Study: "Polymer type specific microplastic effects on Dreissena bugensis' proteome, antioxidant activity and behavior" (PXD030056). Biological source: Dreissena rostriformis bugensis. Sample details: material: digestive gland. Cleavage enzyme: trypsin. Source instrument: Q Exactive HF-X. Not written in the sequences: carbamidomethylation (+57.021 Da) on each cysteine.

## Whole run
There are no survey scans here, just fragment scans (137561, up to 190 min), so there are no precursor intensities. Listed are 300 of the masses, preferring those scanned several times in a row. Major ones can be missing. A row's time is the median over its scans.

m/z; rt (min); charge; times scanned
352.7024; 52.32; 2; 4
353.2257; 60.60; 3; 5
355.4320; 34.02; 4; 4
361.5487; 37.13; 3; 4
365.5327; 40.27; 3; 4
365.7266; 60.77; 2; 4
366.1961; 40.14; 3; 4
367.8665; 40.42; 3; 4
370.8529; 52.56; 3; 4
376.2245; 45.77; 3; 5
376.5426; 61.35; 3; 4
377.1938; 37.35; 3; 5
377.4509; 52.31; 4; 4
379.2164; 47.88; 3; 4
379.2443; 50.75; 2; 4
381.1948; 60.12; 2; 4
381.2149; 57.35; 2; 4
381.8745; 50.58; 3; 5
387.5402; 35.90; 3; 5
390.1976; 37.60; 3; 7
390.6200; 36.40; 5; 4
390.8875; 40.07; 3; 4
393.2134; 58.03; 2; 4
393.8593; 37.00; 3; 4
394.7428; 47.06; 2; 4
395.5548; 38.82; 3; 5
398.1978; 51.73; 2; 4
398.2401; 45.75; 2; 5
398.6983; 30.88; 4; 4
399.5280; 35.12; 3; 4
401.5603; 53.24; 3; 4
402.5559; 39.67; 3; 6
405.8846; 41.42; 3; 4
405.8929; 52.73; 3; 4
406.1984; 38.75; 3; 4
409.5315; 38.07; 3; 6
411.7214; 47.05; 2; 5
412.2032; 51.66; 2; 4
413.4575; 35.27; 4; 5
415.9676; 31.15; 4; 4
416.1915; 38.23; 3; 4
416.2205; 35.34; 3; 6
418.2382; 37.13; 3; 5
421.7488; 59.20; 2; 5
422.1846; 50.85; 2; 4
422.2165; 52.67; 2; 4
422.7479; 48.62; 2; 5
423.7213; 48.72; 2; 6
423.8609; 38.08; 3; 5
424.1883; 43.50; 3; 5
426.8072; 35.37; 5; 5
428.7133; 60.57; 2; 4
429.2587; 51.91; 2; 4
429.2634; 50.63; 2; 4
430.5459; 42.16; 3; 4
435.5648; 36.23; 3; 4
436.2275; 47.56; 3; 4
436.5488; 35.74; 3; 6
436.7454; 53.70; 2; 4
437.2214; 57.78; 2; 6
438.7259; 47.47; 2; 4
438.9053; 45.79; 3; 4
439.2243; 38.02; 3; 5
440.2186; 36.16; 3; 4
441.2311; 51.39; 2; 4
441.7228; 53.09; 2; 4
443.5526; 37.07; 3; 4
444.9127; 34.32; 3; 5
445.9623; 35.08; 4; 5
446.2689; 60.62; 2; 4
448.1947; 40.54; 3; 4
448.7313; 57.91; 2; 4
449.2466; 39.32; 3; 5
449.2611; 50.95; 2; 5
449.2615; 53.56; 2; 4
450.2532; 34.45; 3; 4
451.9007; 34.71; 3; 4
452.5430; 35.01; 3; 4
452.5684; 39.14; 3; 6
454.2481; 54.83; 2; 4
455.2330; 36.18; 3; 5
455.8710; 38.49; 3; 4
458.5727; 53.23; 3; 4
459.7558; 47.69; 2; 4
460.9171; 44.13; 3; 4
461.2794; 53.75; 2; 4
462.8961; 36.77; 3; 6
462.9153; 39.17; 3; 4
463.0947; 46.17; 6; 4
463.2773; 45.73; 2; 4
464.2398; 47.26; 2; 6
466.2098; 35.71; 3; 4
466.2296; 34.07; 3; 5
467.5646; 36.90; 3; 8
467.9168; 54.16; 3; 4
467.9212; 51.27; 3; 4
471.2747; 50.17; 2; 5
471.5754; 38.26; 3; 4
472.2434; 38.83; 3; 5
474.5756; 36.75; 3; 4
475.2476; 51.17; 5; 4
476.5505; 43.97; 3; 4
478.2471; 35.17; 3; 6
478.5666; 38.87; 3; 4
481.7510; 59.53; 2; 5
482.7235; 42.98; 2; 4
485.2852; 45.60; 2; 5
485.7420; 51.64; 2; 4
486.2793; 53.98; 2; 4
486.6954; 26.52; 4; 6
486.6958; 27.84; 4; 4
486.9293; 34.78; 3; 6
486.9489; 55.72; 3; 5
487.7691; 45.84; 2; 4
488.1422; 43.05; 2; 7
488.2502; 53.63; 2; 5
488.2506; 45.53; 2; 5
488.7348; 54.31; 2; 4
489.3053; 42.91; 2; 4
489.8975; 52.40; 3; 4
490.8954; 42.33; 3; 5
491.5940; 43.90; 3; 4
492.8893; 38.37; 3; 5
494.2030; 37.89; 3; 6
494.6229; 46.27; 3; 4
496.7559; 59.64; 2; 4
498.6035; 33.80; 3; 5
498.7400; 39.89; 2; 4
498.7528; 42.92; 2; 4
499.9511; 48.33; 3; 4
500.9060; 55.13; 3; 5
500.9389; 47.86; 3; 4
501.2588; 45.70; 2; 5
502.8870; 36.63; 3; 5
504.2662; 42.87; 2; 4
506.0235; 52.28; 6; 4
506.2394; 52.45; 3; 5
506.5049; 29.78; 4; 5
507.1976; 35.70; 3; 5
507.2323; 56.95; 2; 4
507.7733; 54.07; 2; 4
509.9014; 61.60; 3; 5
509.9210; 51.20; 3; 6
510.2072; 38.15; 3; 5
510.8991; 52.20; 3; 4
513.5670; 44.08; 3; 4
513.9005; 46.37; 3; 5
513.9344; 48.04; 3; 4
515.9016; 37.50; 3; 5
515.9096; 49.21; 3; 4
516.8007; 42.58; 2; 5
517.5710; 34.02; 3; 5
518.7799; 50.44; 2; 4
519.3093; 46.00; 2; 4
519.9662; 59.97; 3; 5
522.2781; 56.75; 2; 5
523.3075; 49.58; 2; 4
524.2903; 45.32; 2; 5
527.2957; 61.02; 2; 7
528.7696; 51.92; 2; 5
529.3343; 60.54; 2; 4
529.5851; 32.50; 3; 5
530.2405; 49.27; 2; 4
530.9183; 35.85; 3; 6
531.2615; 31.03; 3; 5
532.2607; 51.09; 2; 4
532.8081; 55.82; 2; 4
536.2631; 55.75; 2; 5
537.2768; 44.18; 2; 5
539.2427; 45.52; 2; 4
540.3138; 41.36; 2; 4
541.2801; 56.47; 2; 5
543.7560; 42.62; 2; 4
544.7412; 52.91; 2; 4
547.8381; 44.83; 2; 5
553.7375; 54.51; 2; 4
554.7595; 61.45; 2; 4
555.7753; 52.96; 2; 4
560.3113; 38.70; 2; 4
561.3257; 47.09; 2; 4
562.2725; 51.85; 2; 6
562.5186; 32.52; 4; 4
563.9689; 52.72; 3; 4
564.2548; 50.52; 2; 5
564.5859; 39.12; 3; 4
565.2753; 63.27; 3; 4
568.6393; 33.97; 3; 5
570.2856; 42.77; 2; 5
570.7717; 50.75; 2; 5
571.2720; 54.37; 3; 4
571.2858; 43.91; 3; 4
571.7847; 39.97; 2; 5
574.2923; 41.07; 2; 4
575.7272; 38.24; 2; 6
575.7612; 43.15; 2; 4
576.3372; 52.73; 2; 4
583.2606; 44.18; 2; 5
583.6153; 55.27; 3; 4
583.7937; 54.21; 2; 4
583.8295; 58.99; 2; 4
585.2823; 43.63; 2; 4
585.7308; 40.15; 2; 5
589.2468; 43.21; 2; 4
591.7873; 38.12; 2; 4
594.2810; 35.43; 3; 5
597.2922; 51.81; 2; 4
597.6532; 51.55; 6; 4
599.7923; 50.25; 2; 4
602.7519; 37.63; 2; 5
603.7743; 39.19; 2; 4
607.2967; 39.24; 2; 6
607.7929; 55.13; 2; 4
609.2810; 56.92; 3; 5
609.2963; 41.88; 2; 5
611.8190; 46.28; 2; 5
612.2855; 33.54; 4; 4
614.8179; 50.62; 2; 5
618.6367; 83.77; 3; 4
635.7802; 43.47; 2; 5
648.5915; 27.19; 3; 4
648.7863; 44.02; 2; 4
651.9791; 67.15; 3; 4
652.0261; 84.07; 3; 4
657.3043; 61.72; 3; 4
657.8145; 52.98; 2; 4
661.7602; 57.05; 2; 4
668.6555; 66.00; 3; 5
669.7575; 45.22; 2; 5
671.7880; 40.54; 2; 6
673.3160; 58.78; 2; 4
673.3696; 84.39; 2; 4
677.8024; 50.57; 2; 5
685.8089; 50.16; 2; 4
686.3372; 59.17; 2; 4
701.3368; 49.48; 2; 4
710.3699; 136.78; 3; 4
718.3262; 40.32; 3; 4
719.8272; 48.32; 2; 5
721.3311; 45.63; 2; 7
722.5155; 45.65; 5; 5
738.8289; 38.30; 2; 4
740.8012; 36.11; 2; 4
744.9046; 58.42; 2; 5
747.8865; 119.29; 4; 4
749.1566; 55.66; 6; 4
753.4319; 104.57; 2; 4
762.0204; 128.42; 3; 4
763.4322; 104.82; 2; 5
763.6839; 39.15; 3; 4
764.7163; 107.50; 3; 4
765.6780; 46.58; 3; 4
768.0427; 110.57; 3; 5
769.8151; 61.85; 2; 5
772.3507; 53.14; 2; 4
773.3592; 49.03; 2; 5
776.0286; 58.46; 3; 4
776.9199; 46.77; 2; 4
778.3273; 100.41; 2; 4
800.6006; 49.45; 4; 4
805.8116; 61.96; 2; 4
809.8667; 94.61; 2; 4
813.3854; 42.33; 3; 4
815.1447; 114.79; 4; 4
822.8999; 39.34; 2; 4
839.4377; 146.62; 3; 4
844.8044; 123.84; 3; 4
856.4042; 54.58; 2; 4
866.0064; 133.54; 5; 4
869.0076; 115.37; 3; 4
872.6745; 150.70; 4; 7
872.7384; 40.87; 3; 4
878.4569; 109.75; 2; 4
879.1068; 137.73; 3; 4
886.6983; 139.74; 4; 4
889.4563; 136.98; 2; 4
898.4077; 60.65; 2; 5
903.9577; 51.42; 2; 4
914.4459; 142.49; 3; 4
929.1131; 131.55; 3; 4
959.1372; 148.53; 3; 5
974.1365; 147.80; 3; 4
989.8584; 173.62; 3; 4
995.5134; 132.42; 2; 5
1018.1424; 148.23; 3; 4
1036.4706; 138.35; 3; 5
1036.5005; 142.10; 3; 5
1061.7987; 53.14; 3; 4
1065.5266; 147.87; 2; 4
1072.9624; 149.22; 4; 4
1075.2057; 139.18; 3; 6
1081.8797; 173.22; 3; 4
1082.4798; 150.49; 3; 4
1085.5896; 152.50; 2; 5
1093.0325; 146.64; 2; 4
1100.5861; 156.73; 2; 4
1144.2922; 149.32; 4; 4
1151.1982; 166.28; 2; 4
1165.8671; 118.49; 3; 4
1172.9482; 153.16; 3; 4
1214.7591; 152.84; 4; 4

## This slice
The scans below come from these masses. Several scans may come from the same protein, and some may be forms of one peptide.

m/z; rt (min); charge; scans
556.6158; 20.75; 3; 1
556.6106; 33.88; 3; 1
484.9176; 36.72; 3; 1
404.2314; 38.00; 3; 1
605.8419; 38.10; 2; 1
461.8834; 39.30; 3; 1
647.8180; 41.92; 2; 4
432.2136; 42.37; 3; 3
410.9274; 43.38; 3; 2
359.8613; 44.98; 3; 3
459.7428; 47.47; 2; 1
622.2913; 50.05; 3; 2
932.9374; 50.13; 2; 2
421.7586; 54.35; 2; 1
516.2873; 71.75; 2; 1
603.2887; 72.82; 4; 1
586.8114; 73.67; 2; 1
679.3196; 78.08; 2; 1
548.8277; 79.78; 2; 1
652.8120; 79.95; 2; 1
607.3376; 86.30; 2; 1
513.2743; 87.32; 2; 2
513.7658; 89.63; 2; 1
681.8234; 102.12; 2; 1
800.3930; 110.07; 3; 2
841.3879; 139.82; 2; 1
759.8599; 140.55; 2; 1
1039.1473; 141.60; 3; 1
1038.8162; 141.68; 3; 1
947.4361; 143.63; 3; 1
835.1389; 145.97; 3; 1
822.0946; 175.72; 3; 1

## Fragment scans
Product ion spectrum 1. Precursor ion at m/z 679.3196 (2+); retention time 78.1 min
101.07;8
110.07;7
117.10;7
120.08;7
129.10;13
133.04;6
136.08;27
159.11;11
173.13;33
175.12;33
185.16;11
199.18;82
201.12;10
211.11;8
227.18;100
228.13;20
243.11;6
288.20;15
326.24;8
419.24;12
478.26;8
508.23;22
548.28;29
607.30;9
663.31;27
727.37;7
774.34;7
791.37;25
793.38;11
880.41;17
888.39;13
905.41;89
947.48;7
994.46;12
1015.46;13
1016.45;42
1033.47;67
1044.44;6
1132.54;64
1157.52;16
Explained peaks:
| m/z | ion |
|---|---|
| 175.12 | y1 |
| 478.26 | y4 |
| 607.30 | y5 |
| 793.38 | y6 |
| 880.41 | y7 |
| 994.46 | y8 |
| 1157.52 | y9 |
| 201.12 | b2 |
| 173.13 | a2 |
| 136.08 | imm Y |
Suggested sequence: SIYNSWETTTR
Reliability: 99%
Source protein: Uncharacterized protein (DPMN_194298, A0A9D3Y4H5, Dreissena polymorpha)
Probably mixed in: LLVQNQDEMIR (2+, m/z 679.86): b2 227.18, y2 288.20, b3 326.24, y3 419.24, y4 548.28, y5 663.31, y6 791.37, y7 905.41, y8 1033.47, y9 1132.54

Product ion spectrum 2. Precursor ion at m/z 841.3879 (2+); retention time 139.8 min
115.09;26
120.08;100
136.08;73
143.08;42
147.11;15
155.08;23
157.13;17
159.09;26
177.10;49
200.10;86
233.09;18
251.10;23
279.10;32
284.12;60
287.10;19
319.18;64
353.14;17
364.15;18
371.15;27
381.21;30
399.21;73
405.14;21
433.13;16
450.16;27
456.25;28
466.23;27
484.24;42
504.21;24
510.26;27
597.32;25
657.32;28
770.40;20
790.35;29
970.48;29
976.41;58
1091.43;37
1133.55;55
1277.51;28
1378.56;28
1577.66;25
Explained peaks:
| m/z | ion |
|---|---|
| 147.11 | y1 |
| 381.21 | y3 |
| 510.26 | y4 |
| 657.32 | y5 |
| 770.40 | y6 |
| 970.48 | y8 |
| 1133.55 | y9 |
| 279.10 | b2 |
| 450.16 | b4 |
| 433.13 | b4-NH3 |
| 251.10 | a2 |
| 287.10 | int. DGN |
| 364.15 | int. YEA |
| 120.08 | imm F |
| 136.08 | imm Y |
Suggested sequence: YDGNVYEALFEYAK
Reliability: 99%
Source protein: Acyl-CoA oxidase C-terminal domain-containing protein (DPMN_100297, A0A9D4R910, Dreissena polymorpha)

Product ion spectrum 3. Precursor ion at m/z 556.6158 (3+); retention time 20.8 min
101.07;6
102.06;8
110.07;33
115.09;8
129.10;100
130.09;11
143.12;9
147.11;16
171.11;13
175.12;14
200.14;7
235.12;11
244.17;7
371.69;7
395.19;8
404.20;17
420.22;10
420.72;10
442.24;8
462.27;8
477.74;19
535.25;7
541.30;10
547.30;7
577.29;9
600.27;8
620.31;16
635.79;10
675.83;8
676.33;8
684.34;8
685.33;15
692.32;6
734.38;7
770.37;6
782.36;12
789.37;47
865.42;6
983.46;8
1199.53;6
Explained peaks:
| m/z | ion |
|---|---|
| 175.12 | y1 |
| 462.27 | y4 |
| 577.29 | y5 |
| 692.32 | y6 |
| 789.37 | y7 |
| 395.19 | y7++ |
| 983.46 | y9 |
| 1199.53 | y11 |
| 600.27 | y11++ |
| 635.79 | y12++ |
| 685.33 | y13++ |
| 770.37 | y15++ |
| 200.14 | b2 |
| 676.33 | y13-H2O++ |
| 102.06 | imm E |
| 110.07 | imm H |
Suggested sequence: KAVVASEGHPDDSLSR
Reliability: 99%
Source protein: MYND-type domain-containing protein (DPMN_125970, A0A9D4GZ69, Dreissena polymorpha)

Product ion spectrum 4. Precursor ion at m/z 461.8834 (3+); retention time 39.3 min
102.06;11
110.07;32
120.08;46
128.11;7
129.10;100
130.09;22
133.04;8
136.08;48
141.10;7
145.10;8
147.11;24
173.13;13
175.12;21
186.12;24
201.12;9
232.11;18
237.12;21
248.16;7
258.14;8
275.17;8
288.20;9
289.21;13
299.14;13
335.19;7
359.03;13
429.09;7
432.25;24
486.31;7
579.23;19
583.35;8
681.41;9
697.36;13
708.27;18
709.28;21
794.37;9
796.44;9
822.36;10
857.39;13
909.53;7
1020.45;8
Explained peaks:
| m/z | ion |
|---|---|
| 147.11 | y1 |
| 275.17 | y2 |
| 697.36 | y6 |
| 857.39 | y7 |
| 1020.45 | y8 |
| 201.12 | b2 |
| 129.10 | y1-H2O |
| 130.09 | y1-NH3 |
| 258.14 | y2-NH3 |
| 173.13 | a2 |
| 102.06 | imm E |
| 110.07 | imm H |
| 133.04 | imm C(cam) |
| 136.08 | imm Y |
Suggested sequence: VTYYCGVEHQK
Reliability: 99%
Source protein: MYND-type domain-containing protein (DPMN_125970, A0A9D4GZ69, Dreissena polymorpha)
Probably mixed in: RCFDELKPSTK (3+, m/z 460.90): y2 248.16, y3 335.19, y4 432.25, b4 579.23, b5 708.27

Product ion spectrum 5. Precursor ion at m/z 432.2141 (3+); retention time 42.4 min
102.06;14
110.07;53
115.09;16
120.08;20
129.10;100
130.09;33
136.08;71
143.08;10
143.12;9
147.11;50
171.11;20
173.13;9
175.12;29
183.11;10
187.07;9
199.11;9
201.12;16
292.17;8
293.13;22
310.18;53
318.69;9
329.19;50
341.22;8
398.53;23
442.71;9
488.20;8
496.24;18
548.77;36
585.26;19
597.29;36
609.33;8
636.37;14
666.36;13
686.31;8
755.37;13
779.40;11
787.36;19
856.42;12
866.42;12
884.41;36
Explained peaks:
| m/z | ion |
|---|---|
| 147.11 | y1 |
| 310.18 | y2 |
| 496.24 | y4 |
| 609.33 | y5 |
| 548.77 | y9++ |
| 597.29 | y10++ |
| 398.53 | y10+++ |
| 199.11 | b2 |
| 686.31 | b6 |
| 856.42 | b8 |
| 129.10 | y1-H2O |
| 130.09 | y1-NH3 |
| 292.17 | y2-H2O |
| 171.11 | a2 |
| 585.26 | int. PTRDD |
| 102.06 | imm E |
| 136.08 | imm Y |
Suggested sequence: TPTRDDLGEYK
Reliability: 99%
Source protein: Ig-like domain-containing protein (DPMN_056128, A0A9D4CT25, Dreissena polymorpha)

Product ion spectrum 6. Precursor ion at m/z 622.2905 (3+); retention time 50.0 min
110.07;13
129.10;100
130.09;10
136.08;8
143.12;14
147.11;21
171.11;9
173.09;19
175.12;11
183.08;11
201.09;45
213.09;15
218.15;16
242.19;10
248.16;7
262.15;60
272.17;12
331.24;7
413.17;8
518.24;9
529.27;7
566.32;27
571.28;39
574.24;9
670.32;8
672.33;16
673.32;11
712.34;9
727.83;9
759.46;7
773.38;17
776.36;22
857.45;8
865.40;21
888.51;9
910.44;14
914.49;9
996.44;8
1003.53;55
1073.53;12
Explained peaks:
| m/z | ion |
|---|---|
| 175.12 | y1 |
| 262.15 | y2 |
| 571.28 | y5 |
| 672.33 | y6 |
| 773.38 | y7 |
| 910.44 | y8 |
| 670.32 | y12++ |
| 727.83 | y13++ |
| 776.36 | y14++ |
| 201.09 | b2 |
| 183.08 | b2-H2O |
| 173.09 | a2 |
| 413.17 | int. PDAE |
| 110.07 | imm H |
Suggested sequence: EALPDAETQHTTPPDSR
Reliability: 99%
Source protein: Saccharopine dehydrogenase NADP binding domain-containing protein (DPMN_088343, A0A9D4KTX7, Dreissena polymorpha)

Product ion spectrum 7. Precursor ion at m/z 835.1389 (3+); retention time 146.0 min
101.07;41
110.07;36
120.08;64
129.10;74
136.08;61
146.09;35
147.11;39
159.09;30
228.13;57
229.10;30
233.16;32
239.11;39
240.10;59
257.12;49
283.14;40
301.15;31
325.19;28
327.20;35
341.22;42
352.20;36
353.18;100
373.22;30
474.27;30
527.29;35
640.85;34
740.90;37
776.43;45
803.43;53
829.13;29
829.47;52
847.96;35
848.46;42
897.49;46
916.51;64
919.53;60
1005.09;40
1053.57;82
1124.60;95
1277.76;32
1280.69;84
Explained peaks:
| m/z | ion |
|---|---|
| 373.22 | y3 |
| 474.27 | y4 |
| 803.43 | y7 |
| 916.51 | y8 |
| 1053.57 | y9 |
| 527.29 | y9++ |
| 1124.60 | y10 |
| 1280.69 | y12 |
| 640.85 | y12++ |
| 740.90 | y14++ |
| 847.96 | y16++ |
| 897.49 | y17++ |
| 257.12 | b2 |
| 239.11 | b2-H2O |
| 240.10 | b2-NH3 |
| 352.20 | b3-H2O |
| 353.18 | b3-NH3 |
| 101.07 | a1 |
| 829.13 | precursor-H2O+++ |
| 829.47 | precursor-NH3+++ |
| 228.13 | int. IN |
| 327.20 | int. NLV |
| 341.22 | int. LIN |
| 110.07 | imm H |
| 848.46 | y16++ M+1 |
Suggested sequence: QQLINLVVDTVGVAHLETVTPTR
Reliability: 90%
Source protein: NR LBD domain-containing protein (DPMN_090860, A0A9D4KZE0, Dreissena polymorpha)

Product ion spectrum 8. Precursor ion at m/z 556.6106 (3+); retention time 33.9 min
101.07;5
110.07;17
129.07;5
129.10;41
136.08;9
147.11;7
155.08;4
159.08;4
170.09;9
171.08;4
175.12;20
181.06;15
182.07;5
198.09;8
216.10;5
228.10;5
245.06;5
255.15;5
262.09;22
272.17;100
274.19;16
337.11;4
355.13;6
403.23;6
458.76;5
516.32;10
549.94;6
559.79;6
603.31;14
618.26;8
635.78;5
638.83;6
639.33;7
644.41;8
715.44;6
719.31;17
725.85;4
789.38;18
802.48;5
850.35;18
Same precursor as scan 3, but 13 min later. The peaks in common include scan 3's y1, y7 and y12++.
Explained peaks:
| m/z | ion |
|---|---|
| 175.12 | y1 |
| 789.38 | y7 |
| 635.78 | y12++ |
| 725.85 | y14-H2O++ |
| 110.07 | imm H |
Suggested sequence: KAVVASEGHPDDSLSR
Reliability: 60%
Source protein: MYND-type domain-containing protein (DPMN_125970, A0A9D4GZ69, Dreissena polymorpha), if the peptide is right

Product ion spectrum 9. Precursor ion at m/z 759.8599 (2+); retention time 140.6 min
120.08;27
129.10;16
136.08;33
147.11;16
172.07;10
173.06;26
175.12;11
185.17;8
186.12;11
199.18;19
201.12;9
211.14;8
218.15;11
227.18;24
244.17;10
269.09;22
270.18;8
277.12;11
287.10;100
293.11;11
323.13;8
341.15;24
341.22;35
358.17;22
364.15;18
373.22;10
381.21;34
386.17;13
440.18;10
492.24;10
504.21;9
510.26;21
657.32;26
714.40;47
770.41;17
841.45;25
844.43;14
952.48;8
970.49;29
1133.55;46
Against scan 2, the neutral mass is about 163.06 Da lighter. Recurring here: that scan's y1, y3, y4, y5, y6, y8 and y9. Moved by the same mass: that scan's b4 to 287.10 (b3 here).
Explained peaks:
| m/z | ion |
|---|---|
| 147.11 | y1 |
| 218.15 | y2 |
| 381.21 | y3 |
| 510.26 | y4 |
| 657.32 | y5 |
| 770.41 | y6 |
| 841.45 | y7 |
| 970.49 | y8 |
| 1133.55 | y9 |
| 173.06 | b2 |
| 287.10 | b3 |
| 386.17 | b4 |
| 129.10 | y1-H2O |
| 201.12 | y2-NH3 |
| 492.24 | y4-H2O |
| 952.48 | y8-H2O |
| 269.09 | b3-H2O |
| 358.17 | a4 |
| 172.07 | int. GN |
| 277.12 | int. FE |
| 293.11 | int. YE |
| 364.15 | int. YEA |
| 440.18 | int. FEY |
| 120.08 | imm F |
| 136.08 | imm Y |
Suggested sequence: DGNVYEALFEYAK
Reliability: 99%
Source protein: Acyl-CoA oxidase C-terminal domain-containing protein (DPMN_100297, A0A9D4R910, Dreissena polymorpha)

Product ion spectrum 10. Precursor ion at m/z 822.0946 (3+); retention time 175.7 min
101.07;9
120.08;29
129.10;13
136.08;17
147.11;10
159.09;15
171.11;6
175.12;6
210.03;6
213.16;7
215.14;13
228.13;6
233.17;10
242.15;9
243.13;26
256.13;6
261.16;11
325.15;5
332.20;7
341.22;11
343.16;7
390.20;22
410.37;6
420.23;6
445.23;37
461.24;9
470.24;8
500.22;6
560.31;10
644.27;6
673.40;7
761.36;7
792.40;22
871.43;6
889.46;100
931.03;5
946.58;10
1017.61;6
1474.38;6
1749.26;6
Explained peaks: nothing assigned
Suggested sequence: no peptide assigned

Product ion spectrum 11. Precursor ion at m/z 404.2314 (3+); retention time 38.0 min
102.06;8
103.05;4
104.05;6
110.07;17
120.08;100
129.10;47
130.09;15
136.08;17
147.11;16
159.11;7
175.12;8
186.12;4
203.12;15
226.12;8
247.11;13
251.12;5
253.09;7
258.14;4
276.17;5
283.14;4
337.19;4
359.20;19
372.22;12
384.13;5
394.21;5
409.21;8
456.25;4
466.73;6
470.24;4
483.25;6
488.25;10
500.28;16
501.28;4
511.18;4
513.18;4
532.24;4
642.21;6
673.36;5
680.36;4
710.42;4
Explained peaks:
| m/z | ion |
|---|---|
| 147.11 | y1 |
| 372.22 | y3 |
| 500.28 | b4 |
| 710.42 | b6 |
| 129.10 | y1-H2O |
| 130.09 | y1-NH3 |
| 258.14 | y2-NH3 |
| 483.25 | b4-NH3 |
| 102.06 | imm E |
Suggested sequence: IRETPLEPQK
Reliability: 90%
Source protein: Uncharacterized protein (DPMN_194298, A0A9D3Y4H5, Dreissena polymorpha)

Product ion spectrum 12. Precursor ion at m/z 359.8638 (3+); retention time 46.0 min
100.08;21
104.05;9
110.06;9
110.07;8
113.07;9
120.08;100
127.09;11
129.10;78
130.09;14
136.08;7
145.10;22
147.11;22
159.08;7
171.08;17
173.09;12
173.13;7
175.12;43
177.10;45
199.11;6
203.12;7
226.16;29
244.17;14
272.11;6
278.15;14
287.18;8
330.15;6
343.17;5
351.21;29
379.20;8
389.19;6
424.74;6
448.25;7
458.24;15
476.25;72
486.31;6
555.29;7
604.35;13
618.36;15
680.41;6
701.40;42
Explained peaks:
| m/z | ion |
|---|---|
| 147.11 | y1 |
| 278.15 | y2 |
| 379.20 | y3 |
| 476.25 | y4 |
| 604.35 | y5 |
| 701.40 | y6 |
| 351.21 | y6++ |
| 424.74 | y7++ |
| 173.09 | b2 |
| 129.10 | y1-H2O |
| 130.09 | y1-NH3 |
| 458.24 | y4-H2O |
| 145.10 | a2 |
| 159.08 | int. TG |
| 199.11 | int. PT |
| 226.16 | int. PK |
| 330.15 | int. PTM |
| 555.29 | int. PKPTM |
| 104.05 | imm M |
| 120.08 | imm F |
Suggested sequence: ATGFPKPTMK
Reliability: 99%
Source protein: Ig-like domain-containing protein (DPMN_056128, A0A9D4CT25, Dreissena polymorpha)

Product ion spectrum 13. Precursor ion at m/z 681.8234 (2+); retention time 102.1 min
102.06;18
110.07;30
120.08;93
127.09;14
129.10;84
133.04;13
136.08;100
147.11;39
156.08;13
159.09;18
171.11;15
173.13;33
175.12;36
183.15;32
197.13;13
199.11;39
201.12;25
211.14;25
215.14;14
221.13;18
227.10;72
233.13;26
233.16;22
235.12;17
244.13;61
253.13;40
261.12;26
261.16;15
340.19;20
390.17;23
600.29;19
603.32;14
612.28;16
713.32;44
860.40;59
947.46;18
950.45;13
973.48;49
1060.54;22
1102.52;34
Explained peaks:
| m/z | ion |
|---|---|
| 147.11 | y1 |
| 612.28 | y5 |
| 713.32 | y6 |
| 860.40 | y7 |
| 973.48 | y8 |
| 1102.52 | y9 |
| 600.29 | y10++ |
| 261.12 | b2 |
| 390.17 | b3 |
| 129.10 | y1-H2O |
| 233.13 | a2 |
| 199.11 | int. PE-CO |
| 227.10 | int. PE |
| 233.16 | int. IF-CO |
| 261.16 | int. IF |
| 340.19 | int. PEI |
| 102.06 | imm E |
| 120.08 | imm F |
| 133.04 | imm C(cam) |
| 136.08 | imm Y |
Suggested sequence: YPEIFTCGTFK
Reliability: 99%
Source protein: Saccharopine dehydrogenase NADP binding domain-containing protein (DPMN_088343, A0A9D4KTX7, Dreissena polymorpha)

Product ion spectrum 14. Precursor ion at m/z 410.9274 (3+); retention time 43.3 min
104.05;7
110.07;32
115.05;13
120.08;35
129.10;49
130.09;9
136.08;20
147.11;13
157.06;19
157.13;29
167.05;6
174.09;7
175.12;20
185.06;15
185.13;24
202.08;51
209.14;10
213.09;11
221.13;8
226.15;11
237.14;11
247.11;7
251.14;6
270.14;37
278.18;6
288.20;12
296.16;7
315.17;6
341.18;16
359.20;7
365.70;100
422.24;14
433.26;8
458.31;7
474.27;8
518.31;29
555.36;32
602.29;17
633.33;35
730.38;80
Explained peaks:
| m/z | ion |
|---|---|
| 175.12 | y1 |
| 288.20 | y2 |
| 458.31 | y4 |
| 555.36 | y5 |
| 278.18 | y5++ |
| 237.14 | b2 |
| 433.26 | b4-H2O |
| 209.14 | a2 |
| 110.07 | imm H |
Suggested sequence: HVITPKPVALR
Reliability: 99%
Source protein: Ig-like domain-containing protein (DPMN_056128, A0A9D4CT25, Dreissena polymorpha)

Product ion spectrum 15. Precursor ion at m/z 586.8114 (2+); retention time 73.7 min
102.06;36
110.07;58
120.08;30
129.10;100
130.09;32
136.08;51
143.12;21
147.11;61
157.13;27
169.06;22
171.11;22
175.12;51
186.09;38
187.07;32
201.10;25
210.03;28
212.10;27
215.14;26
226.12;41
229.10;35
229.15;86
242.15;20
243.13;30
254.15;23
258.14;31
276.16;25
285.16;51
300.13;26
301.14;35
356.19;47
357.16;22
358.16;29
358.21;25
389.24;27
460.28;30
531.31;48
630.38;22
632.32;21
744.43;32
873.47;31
Explained peaks:
| m/z | ion |
|---|---|
| 147.11 | y1 |
| 276.16 | y2 |
| 389.24 | y3 |
| 460.28 | y4 |
| 531.31 | y5 |
| 630.38 | y6 |
| 744.43 | y7 |
| 873.47 | y8 |
| 187.07 | b2 |
| 129.10 | y1-H2O |
| 130.09 | y1-NH3 |
| 258.14 | y2-H2O |
| 169.06 | b2-H2O |
| 102.06 | a1 |
| 242.15 | int. VAA |
| 285.16 | int. NVA |
| 356.19 | int. NVAA |
Suggested sequence: EGLENVAAIEK
Reliability: 99%
Source protein: NR LBD domain-containing protein (DPMN_090860, A0A9D4KZE0, Dreissena polymorpha)

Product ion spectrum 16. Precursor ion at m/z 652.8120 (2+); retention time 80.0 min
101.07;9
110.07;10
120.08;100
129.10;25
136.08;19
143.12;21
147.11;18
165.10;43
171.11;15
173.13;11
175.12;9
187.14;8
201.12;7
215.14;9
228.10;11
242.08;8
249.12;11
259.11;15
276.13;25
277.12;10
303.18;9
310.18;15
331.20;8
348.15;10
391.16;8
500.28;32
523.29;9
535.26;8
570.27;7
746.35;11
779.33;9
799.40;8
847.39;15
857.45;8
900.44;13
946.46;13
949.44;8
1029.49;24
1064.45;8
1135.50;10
Explained peaks:
| m/z | ion |
|---|---|
| 147.11 | y1 |
| 310.18 | y2 |
| 523.29 | y4 |
| 799.40 | y6 |
| 900.44 | y7 |
| 1029.49 | y8 |
| 276.13 | b2 |
| 129.10 | y1-H2O |
| 570.27 | y9-H2O++ |
| 259.11 | b2-NH3 |
| 249.12 | int. TF |
| 391.16 | int. FEN |
| 101.07 | imm Q |
| 120.08 | imm F |
| 136.08 | imm Y |
Suggested sequence: FQETFENVYK
Reliability: 99%
Source protein: Tartrate-resistant acid phosphatase type 5 (DPMN_083337, A0A9D3YC93, Dreissena polymorpha)

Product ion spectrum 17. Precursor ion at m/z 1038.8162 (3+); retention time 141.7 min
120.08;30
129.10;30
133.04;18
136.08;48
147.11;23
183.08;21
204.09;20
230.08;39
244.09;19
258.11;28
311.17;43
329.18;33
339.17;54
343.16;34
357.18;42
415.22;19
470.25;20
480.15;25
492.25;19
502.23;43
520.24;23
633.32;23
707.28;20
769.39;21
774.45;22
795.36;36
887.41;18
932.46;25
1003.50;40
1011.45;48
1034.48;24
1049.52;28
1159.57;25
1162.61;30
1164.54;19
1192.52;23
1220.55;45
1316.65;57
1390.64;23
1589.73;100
Explained peaks:
| m/z | ion |
|---|---|
| 147.11 | y1 |
| 769.39 | y6 |
| 932.46 | y7 |
| 1003.50 | y8 |
| 1159.57 | y10 |
| 1589.73 | y14 |
| 795.36 | y14++ |
| 258.11 | b3 |
| 357.18 | b4 |
| 520.24 | b5 |
| 633.32 | b6 |
| 129.10 | y1-H2O |
| 183.08 | b2-H2O |
| 339.17 | b4-H2O |
| 502.23 | b5-H2O |
| 329.18 | a4 |
| 492.25 | a5 |
| 480.15 | int. CGFD |
| 120.08 | imm F |
| 133.04 | imm C(cam) |
| 136.08 | imm Y |
Suggested sequence: EAGVYIVGACGFDSVPSDMGVAYTMDKFK
Reliability: 90%
Source protein: Saccharopine dehydrogenase NADP binding domain-containing protein (DPMN_088343, A0A9D4KTX7, Dreissena polymorpha)

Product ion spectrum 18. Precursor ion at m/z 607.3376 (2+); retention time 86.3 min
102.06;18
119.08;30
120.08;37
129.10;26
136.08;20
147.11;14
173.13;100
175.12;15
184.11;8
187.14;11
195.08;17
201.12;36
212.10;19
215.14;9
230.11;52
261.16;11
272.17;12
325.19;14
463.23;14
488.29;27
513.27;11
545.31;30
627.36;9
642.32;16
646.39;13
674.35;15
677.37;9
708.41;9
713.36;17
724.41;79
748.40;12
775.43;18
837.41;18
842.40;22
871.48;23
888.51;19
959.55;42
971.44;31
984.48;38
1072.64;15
Explained peaks:
| m/z | ion |
|---|---|
| 175.12 | y1 |
| 272.17 | y2 |
| 627.36 | y5 |
| 724.41 | y6 |
| 871.48 | y7 |
| 230.11 | b2 |
| 212.10 | b2-H2O |
| 325.19 | b3-H2O |
| 120.08 | imm F |
Suggested sequence: QTLFPNQLPR
Reliability: 99%
Source protein: Saccharopine dehydrogenase NADP binding domain-containing protein (DPMN_088343, A0A9D4KTX7, Dreissena polymorpha)
Probably mixed in: RQIDEAEEVATIAMNK (3+, m/z 606.64): y1 147.11, y2 261.16, y4 463.23, b5 642.32, y6 677.37, b6 713.36, y7 748.40, b7 842.40, b8 971.44

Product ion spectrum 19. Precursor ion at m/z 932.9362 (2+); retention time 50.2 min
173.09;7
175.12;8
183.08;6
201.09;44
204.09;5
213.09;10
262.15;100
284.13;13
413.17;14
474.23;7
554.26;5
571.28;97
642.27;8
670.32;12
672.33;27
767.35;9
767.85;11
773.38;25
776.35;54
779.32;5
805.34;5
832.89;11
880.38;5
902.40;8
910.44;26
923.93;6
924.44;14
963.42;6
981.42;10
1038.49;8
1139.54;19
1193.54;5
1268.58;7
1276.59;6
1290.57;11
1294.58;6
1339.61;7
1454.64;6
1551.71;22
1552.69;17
Same neutral mass as scan 6, in a different charge state and at about the same time. The peaks in common include that scan's y1, y2, y5, y6, y7, y8, y12++ and y14++.
Explained peaks:
| m/z | ion |
|---|---|
| 175.12 | y1 |
| 262.15 | y2 |
| 474.23 | y4 |
| 571.28 | y5 |
| 672.33 | y6 |
| 773.38 | y7 |
| 910.44 | y8 |
| 1038.49 | y9 |
| 1139.54 | y10 |
| 1268.58 | y11 |
| 1339.61 | y12 |
| 670.32 | y12++ |
| 1454.64 | y13 |
| 1551.71 | y14 |
| 776.35 | y14++ |
| 832.89 | y15++ |
| 201.09 | b2 |
| 1193.54 | b11 |
| 1294.58 | b12 |
| 554.26 | y5-NH3 |
| 767.35 | y14-H2O++ |
| 767.85 | y14-NH3++ |
| 183.08 | b2-H2O |
| 1276.59 | b12-H2O |
| 173.09 | a2 |
| 923.93 | precursor-H2O++ |
| 213.09 | int. PD |
| 284.13 | int. PDA |
| 413.17 | int. PDAE |
| 642.27 | int. PDAETQ |
Suggested sequence: EALPDAETQHTTPPDSR
Reliability: 99%
Source protein: Saccharopine dehydrogenase NADP binding domain-containing protein (DPMN_088343, A0A9D4KTX7, Dreissena polymorpha)

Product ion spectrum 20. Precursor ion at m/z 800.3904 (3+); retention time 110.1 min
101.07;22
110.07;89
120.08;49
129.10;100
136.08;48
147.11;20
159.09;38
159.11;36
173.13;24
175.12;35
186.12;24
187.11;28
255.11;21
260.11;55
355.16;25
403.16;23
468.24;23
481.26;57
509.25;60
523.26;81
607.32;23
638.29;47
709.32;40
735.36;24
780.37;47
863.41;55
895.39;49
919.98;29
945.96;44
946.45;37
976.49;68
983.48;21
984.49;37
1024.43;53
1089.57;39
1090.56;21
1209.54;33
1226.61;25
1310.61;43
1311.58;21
Explained peaks: nothing assigned
Suggested sequence: no confident match

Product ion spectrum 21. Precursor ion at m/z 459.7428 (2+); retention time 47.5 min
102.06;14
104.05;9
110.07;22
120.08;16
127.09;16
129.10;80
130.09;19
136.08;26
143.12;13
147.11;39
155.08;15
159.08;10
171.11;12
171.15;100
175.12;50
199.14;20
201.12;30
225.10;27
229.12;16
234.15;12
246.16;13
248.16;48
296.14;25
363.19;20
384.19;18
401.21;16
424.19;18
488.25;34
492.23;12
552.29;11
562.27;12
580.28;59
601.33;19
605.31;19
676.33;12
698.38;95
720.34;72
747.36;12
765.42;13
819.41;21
Explained peaks:
| m/z | ion |
|---|---|
| 147.11 | y1 |
| 248.16 | y2 |
| 363.19 | y3 |
| 492.23 | y4 |
| 605.31 | y5 |
| 720.34 | y6 |
| 819.41 | y7 |
| 199.14 | b2 |
| 129.10 | y1-H2O |
| 130.09 | y1-NH3 |
| 171.15 | a2 |
| 102.06 | imm E |
Suggested sequence: VVDLEDTK
Reliability: 99%
Source protein: 15-oxoprostaglandin 13-reductase (DPMN_053644, A0A9D4CP60, Dreissena polymorpha)

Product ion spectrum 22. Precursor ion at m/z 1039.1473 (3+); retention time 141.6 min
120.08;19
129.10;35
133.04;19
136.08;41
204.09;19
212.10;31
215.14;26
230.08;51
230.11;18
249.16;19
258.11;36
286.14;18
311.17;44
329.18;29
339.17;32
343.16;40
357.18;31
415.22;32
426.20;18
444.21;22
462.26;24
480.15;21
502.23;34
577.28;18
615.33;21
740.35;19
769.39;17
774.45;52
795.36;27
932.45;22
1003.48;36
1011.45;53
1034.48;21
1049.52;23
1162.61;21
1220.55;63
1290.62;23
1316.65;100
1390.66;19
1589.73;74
Explained peaks:
| m/z | ion |
|---|---|
| 769.39 | y6 |
| 932.45 | y7 |
| 1003.48 | y8 |
| 1290.62 | y11 |
| 1589.73 | y14 |
| 795.36 | y14++ |
| 258.11 | b3 |
| 357.18 | b4 |
| 129.10 | y1-H2O |
| 339.17 | b4-H2O |
| 502.23 | b5-H2O |
| 230.11 | a3 |
| 329.18 | a4 |
| 480.15 | int. CGFD |
| 120.08 | imm F |
| 133.04 | imm C(cam) |
| 136.08 | imm Y |
Suggested sequence: EAGVYIVGACGFDSVPSDMGVAYTMDKFK as its M+1 isotope
Reliability: 90%
Source protein: Saccharopine dehydrogenase NADP binding domain-containing protein (DPMN_088343, A0A9D4KTX7, Dreissena polymorpha)

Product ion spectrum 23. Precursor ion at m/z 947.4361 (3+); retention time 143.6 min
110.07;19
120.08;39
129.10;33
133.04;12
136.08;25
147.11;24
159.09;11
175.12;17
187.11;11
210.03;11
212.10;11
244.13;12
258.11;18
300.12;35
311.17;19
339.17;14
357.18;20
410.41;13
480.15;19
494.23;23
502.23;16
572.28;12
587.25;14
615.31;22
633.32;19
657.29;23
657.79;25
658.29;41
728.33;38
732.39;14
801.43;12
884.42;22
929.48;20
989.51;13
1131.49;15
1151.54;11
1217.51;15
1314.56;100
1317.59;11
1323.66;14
Explained peaks:
| m/z | ion |
|---|---|
| 147.11 | y1 |
| 494.23 | y4 |
| 657.29 | y5 |
| 728.33 | y6 |
| 884.42 | y8 |
| 1217.51 | y11 |
| 1314.56 | y12 |
| 657.79 | y12++ |
| 258.11 | b3 |
| 357.18 | b4 |
| 633.32 | b6 |
| 732.39 | b7 |
| 129.10 | y1-H2O |
| 244.13 | y2-H2O |
| 339.17 | b4-H2O |
| 502.23 | b5-H2O |
| 615.31 | b6-H2O |
| 187.11 | int. SV |
| 300.12 | int. PSD |
| 480.15 | int. CGFD |
| 587.25 | int. PSDMGV |
| 120.08 | imm F |
| 133.04 | imm C(cam) |
| 136.08 | imm Y |
| 658.29 | y12++ M+1 |
Suggested sequence: EAGVYIVGACGFDSVPSDMGVAYTMDK as its M+1 isotope
Reliability: 90%
Source protein: Saccharopine dehydrogenase NADP binding domain-containing protein (DPMN_088343, A0A9D4KTX7, Dreissena polymorpha)

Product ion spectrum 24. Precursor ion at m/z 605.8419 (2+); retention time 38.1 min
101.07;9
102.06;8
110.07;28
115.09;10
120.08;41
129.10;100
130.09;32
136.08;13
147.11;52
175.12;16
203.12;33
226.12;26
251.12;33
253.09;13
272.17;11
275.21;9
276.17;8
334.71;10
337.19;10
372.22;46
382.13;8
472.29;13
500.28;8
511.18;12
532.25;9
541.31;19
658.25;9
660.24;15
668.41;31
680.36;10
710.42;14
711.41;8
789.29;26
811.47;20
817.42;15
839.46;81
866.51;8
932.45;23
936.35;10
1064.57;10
The same neutral mass as scan 11, in a different charge state and at about the same time. The peaks in common include that scan's b4, b6, y1 and y3.
Explained peaks:
| m/z | ion |
|---|---|
| 147.11 | y1 |
| 372.22 | y3 |
| 711.41 | y6 |
| 500.28 | b4 |
| 710.42 | b6 |
| 839.46 | b7 |
| 1064.57 | b9 |
| 129.10 | y1-H2O |
| 130.09 | y1-NH3 |
| 472.29 | a4 |
| 811.47 | a7 |
| 101.07 | imm Q |
| 102.06 | imm E |
Suggested sequence: IRETPLEPQK
Reliability: 90%
Source protein: Uncharacterized protein (DPMN_194298, A0A9D3Y4H5, Dreissena polymorpha)

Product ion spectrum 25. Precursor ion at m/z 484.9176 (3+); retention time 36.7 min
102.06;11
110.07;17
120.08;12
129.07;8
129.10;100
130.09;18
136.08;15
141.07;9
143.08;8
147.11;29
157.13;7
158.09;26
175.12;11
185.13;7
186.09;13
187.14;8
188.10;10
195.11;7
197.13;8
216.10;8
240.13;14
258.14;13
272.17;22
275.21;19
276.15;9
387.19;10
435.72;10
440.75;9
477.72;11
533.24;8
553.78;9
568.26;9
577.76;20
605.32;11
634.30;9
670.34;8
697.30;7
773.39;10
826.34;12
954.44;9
Explained peaks:
| m/z | ion |
|---|---|
| 147.11 | y1 |
| 275.21 | y2 |
| 605.32 | y5 |
| 440.75 | y7++ |
| 216.10 | b2 |
| 129.10 | y1-H2O |
| 130.09 | y1-NH3 |
| 553.78 | y9-H2O++ |
| 188.10 | a2 |
| 102.06 | imm E |
| 120.08 | imm F |
Suggested sequence: NTLEDFKNTDKK
Reliability: 90%
Source protein: Ubiquitin-like modifier-activating enzyme ATG7 (DPMN_005537, A0A9D4RTZ9, Dreissena polymorpha)

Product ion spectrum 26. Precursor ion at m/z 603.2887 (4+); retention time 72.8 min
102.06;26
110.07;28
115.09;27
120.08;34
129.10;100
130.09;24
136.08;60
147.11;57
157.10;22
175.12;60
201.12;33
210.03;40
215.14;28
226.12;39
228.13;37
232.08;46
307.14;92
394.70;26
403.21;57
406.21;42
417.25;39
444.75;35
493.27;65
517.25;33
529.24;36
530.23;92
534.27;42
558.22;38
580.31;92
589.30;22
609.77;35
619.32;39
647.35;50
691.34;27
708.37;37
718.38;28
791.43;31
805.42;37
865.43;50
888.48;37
Explained peaks:
| m/z | ion |
|---|---|
| 175.12 | y1 |
| 417.25 | y3 |
| 580.31 | y4 |
| 708.37 | y5 |
| 805.42 | y6 |
| 403.21 | y6++ |
| 232.08 | b2 |
| 609.77 | b11++ |
| 691.34 | y5-NH3 |
| 394.70 | y6-NH3++ |
| 102.06 | imm E |
| 110.07 | imm H |
| 136.08 | imm Y |
Suggested sequence: ACIENGAHHIDISGEPQYLER as its M+1 isotope
Reliability: 90%
Source protein: Saccharopine dehydrogenase NADP binding domain-containing protein (DPMN_088343, A0A9D4KTX7, Dreissena polymorpha)

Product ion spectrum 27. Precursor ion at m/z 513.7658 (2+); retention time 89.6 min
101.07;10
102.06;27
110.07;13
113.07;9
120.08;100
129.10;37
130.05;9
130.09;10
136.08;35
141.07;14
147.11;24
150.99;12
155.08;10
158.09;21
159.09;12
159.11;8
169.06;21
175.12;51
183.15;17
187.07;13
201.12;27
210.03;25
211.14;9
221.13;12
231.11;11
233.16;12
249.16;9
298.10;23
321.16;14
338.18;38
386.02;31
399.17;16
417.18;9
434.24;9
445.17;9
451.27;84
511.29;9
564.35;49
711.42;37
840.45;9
Explained peaks:
| m/z | ion |
|---|---|
| 175.12 | y1 |
| 338.18 | y2 |
| 451.27 | y3 |
| 564.35 | y4 |
| 711.42 | y5 |
| 840.45 | y6 |
| 187.07 | b2 |
| 158.09 | y1-NH3 |
| 321.16 | y2-NH3 |
| 434.24 | y3-NH3 |
| 169.06 | b2-H2O |
| 298.10 | b3-H2O |
| 445.17 | b4-H2O |
| 102.06 | a1 |
| 120.08 | imm F |
| 136.08 | imm Y |
Suggested sequence: EGEFILYR
Reliability: 99%
Source protein: Uncharacterized protein (DPMN_066662, A0A9D3YYV5, Dreissena polymorpha)

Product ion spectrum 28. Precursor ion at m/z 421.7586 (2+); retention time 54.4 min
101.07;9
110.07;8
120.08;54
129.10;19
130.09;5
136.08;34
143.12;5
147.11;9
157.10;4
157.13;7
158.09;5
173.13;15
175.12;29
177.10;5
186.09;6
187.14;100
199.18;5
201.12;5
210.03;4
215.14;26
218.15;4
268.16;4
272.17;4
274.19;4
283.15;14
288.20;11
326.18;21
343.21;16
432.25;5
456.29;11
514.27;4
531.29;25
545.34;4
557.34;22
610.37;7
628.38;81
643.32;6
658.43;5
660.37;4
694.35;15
Explained peaks:
| m/z | ion |
|---|---|
| 175.12 | y1 |
| 343.21 | y3 |
| 456.29 | y4 |
| 557.34 | y5 |
| 628.38 | y6 |
| 215.14 | b2 |
| 158.09 | y1-NH3 |
| 326.18 | y3-NH3 |
| 610.37 | y6-H2O |
| 268.16 | b3-H2O |
| 187.14 | a2 |
Suggested sequence: TLATLPAR
Reliability: 99%
Source protein: 15-oxoprostaglandin 13-reductase (DPMN_053644, A0A9D4CP60, Dreissena polymorpha)

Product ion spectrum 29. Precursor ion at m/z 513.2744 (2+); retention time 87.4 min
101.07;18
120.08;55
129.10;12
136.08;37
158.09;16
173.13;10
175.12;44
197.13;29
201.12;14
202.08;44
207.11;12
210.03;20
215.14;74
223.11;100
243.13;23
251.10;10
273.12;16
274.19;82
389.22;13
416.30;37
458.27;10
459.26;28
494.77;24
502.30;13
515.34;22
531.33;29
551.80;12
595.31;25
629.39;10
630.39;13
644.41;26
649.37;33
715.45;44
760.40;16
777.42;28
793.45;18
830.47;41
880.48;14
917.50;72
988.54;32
Explained peaks: nothing assigned
Suggested sequence: no peptide assigned

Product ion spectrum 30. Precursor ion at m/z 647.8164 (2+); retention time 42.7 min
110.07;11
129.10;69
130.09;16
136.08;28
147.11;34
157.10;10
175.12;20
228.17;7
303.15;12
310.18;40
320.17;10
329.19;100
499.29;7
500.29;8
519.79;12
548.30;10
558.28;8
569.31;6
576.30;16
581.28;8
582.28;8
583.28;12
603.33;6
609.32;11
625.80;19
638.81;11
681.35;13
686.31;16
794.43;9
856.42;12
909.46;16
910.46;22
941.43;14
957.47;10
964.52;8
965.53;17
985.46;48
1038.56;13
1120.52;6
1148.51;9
The same neutral mass as scan 5, in a different charge state and at about the same time. The peaks in common include scan 5's b6, b8, y1, y2 and y5.
Explained peaks:
| m/z | ion |
|---|---|
| 147.11 | y1 |
| 310.18 | y2 |
| 609.32 | y5 |
| 686.31 | b6 |
| 856.42 | b8 |
| 985.46 | b9 |
| 1148.51 | b10 |
| 129.10 | y1-H2O |
| 130.09 | y1-NH3 |
| 957.47 | a9 |
| 638.81 | precursor-H2O++ |
| 136.08 | imm Y |
Suggested sequence: TPTRDDLGEYK
Reliability: 80%
Source protein: Ig-like domain-containing protein (DPMN_056128, A0A9D4CT25, Dreissena polymorpha), if the peptide is right

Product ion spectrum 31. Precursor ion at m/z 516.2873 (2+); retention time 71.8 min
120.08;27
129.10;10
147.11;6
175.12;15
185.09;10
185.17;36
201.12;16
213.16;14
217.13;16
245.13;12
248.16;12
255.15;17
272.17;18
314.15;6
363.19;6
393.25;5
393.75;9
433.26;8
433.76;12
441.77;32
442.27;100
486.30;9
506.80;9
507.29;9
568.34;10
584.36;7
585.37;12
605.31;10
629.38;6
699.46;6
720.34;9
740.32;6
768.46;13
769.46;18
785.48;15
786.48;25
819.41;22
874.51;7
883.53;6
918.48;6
Against scan 21, this peptide measures about 113.09 Da heavier. Recurring here: that scan's y1, y2, y3, y5, y6 and y7.
Explained peaks:
| m/z | ion |
|---|---|
| 147.11 | y1 |
| 248.16 | y2 |
| 363.19 | y3 |
| 605.31 | y5 |
| 720.34 | y6 |
| 819.41 | y7 |
| 918.48 | y8 |
| 213.16 | b2 |
| 129.10 | y1-H2O |
| 185.17 | a2 |
Suggested sequence: IVVDLEDTK
Reliability: 90%
Source protein: 15-oxoprostaglandin 13-reductase (DPMN_053644, A0A9D4CP60, Dreissena polymorpha)

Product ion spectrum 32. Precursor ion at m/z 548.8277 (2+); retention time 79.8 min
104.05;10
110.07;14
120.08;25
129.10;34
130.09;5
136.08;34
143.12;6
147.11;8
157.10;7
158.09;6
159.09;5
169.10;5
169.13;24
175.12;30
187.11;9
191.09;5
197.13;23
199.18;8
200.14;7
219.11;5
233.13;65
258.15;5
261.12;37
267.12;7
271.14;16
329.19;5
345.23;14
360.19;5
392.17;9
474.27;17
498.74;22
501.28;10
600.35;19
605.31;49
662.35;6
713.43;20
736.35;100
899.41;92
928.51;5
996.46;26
Explained peaks:
| m/z | ion |
|---|---|
| 175.12 | y1 |
| 329.19 | y3 |
| 501.28 | y5 |
| 600.35 | y6 |
| 713.43 | y7 |
| 157.10 | b2 |
| 271.14 | b3 |
| 158.09 | y1-NH3 |
| 129.10 | a2 |
Suggested sequence: GVNILVATPGR
Reliability: 99%
Source protein: ATP-dependent RNA helicase (DPMN_182332, A0A9D4I625, Dreissena polymorpha)

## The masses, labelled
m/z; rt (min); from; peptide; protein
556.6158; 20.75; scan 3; KAVVASEGHPDDSLSR; MYND-type domain-containing protein (A0A9D4GZ69)
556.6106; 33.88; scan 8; KAVVASEGHPDDSLSR (uncertain); MYND-type domain-containing protein (A0A9D4GZ69), if the peptide is right
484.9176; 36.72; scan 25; NTLEDFKNTDKK; Ubiquitin-like modifier-activating enzyme ATG7 (A0A9D4RTZ9)
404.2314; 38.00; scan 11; IRETPLEPQK; Uncharacterized protein (A0A9D3Y4H5)
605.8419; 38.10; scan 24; IRETPLEPQK; Uncharacterized protein (A0A9D3Y4H5)
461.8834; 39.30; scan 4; VTYYCGVEHQK; MYND-type domain-containing protein (A0A9D4GZ69)
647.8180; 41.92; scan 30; TPTRDDLGEYK (uncertain); Ig-like domain-containing protein (A0A9D4CT25), if the peptide is right
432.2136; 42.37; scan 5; TPTRDDLGEYK; Ig-like domain-containing protein (A0A9D4CT25)
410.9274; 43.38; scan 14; HVITPKPVALR; Ig-like domain-containing protein (A0A9D4CT25)
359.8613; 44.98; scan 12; ATGFPKPTMK; Ig-like domain-containing protein (A0A9D4CT25)
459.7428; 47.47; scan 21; VVDLEDTK; 15-oxoprostaglandin 13-reductase (A0A9D4CP60)
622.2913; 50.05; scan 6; EALPDAETQHTTPPDSR; Saccharopine dehydrogenase NADP binding domain-containing protein (A0A9D4KTX7)
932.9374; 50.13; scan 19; EALPDAETQHTTPPDSR; Saccharopine dehydrogenase NADP binding domain-containing protein (A0A9D4KTX7)
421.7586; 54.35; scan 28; TLATLPAR; 15-oxoprostaglandin 13-reductase (A0A9D4CP60)
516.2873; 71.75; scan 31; IVVDLEDTK; 15-oxoprostaglandin 13-reductase (A0A9D4CP60)
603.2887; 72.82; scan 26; ACIENGAHHIDISGEPQYLER as its M+1 isotope; Saccharopine dehydrogenase NADP binding domain-containing protein (A0A9D4KTX7)
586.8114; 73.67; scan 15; EGLENVAAIEK; NR LBD domain-containing protein (A0A9D4KZE0)
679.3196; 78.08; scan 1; SIYNSWETTTR; Uncharacterized protein (A0A9D3Y4H5)
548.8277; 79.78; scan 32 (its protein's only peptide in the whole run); GVNILVATPGR; ATP-dependent RNA helicase (A0A9D4I625) (rests on one peptide)
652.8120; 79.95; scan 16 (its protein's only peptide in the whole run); FQETFENVYK; Tartrate-resistant acid phosphatase type 5 (A0A9D3YC93) (rests on one peptide)
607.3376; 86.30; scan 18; QTLFPNQLPR; Saccharopine dehydrogenase NADP binding domain-containing protein (A0A9D4KTX7)
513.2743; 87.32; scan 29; unknown; -
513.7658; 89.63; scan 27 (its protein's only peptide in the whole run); EGEFILYR; Uncharacterized protein (A0A9D3YYV5) (rests on one peptide)
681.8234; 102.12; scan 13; YPEIFTCGTFK; Saccharopine dehydrogenase NADP binding domain-containing protein (A0A9D4KTX7)
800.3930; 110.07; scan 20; unknown; -
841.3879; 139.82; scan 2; YDGNVYEALFEYAK; Acyl-CoA oxidase C-terminal domain-containing protein (A0A9D4R910)
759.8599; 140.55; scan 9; DGNVYEALFEYAK; Acyl-CoA oxidase C-terminal domain-containing protein (A0A9D4R910)
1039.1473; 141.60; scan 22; EAGVYIVGACGFDSVPSDMGVAYTMDKFK as its M+1 isotope; Saccharopine dehydrogenase NADP binding domain-containing protein (A0A9D4KTX7)
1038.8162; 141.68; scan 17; EAGVYIVGACGFDSVPSDMGVAYTMDKFK; Saccharopine dehydrogenase NADP binding domain-containing protein (A0A9D4KTX7)
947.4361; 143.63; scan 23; EAGVYIVGACGFDSVPSDMGVAYTMDK as its M+1 isotope; Saccharopine dehydrogenase NADP binding domain-containing protein (A0A9D4KTX7)
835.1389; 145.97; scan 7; QQLINLVVDTVGVAHLETVTPTR; NR LBD domain-containing protein (A0A9D4KZE0)
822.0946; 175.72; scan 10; unknown; -

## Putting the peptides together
- Scans 1, 11 and 24: 2 peptides of Uncharacterized protein (DPMN_194298, A0A9D3Y4H5, Dreissena polymorpha). These scans cover residues 123-133 and 141-150 of its 154 residues.
- Scans 2 and 9: 2 peptides of Acyl-CoA oxidase C-terminal domain-containing protein (DPMN_100297, A0A9D4R910, Dreissena polymorpha). These scans cover residues 55-68 of its 73 residues.
- Scans 3 and 4: 2 peptides of MYND-type domain-containing protein (DPMN_125970, A0A9D4GZ69, Dreissena polymorpha). These scans cover residues 32-42 and 335-350 of its 367 residues. Scan 8 may belong here too.
- Scans 5, 12 and 14: 3 peptides of Ig-like domain-containing protein (DPMN_056128, A0A9D4CT25, Dreissena polymorpha). These scans cover residues 115-125, 139-149 and 175-184 of its 306 residues. Scan 30 may belong here too.
- Scans 6, 13, 17, 18, 19, 22, 23 and 26: 6 peptides of Saccharopine dehydrogenase NADP binding domain-containing protein (DPMN_088343, A0A9D4KTX7, Dreissena polymorpha). These scans cover residues 105-125, 136-164, 208-217, 304-314 and 339-355 of its 426 residues.
- Scans 7 and 15: 2 peptides of NR LBD domain-containing protein (DPMN_090860, A0A9D4KZE0, Dreissena polymorpha). These scans cover residues 236-258 and 407-417 of its 490 residues.
- Scans 21, 28 and 31: 3 peptides of 15-oxoprostaglandin 13-reductase (DPMN_053644, A0A9D4CP60, Dreissena polymorpha). These scans cover residues 260-267 and 340-348 of its 351 residues.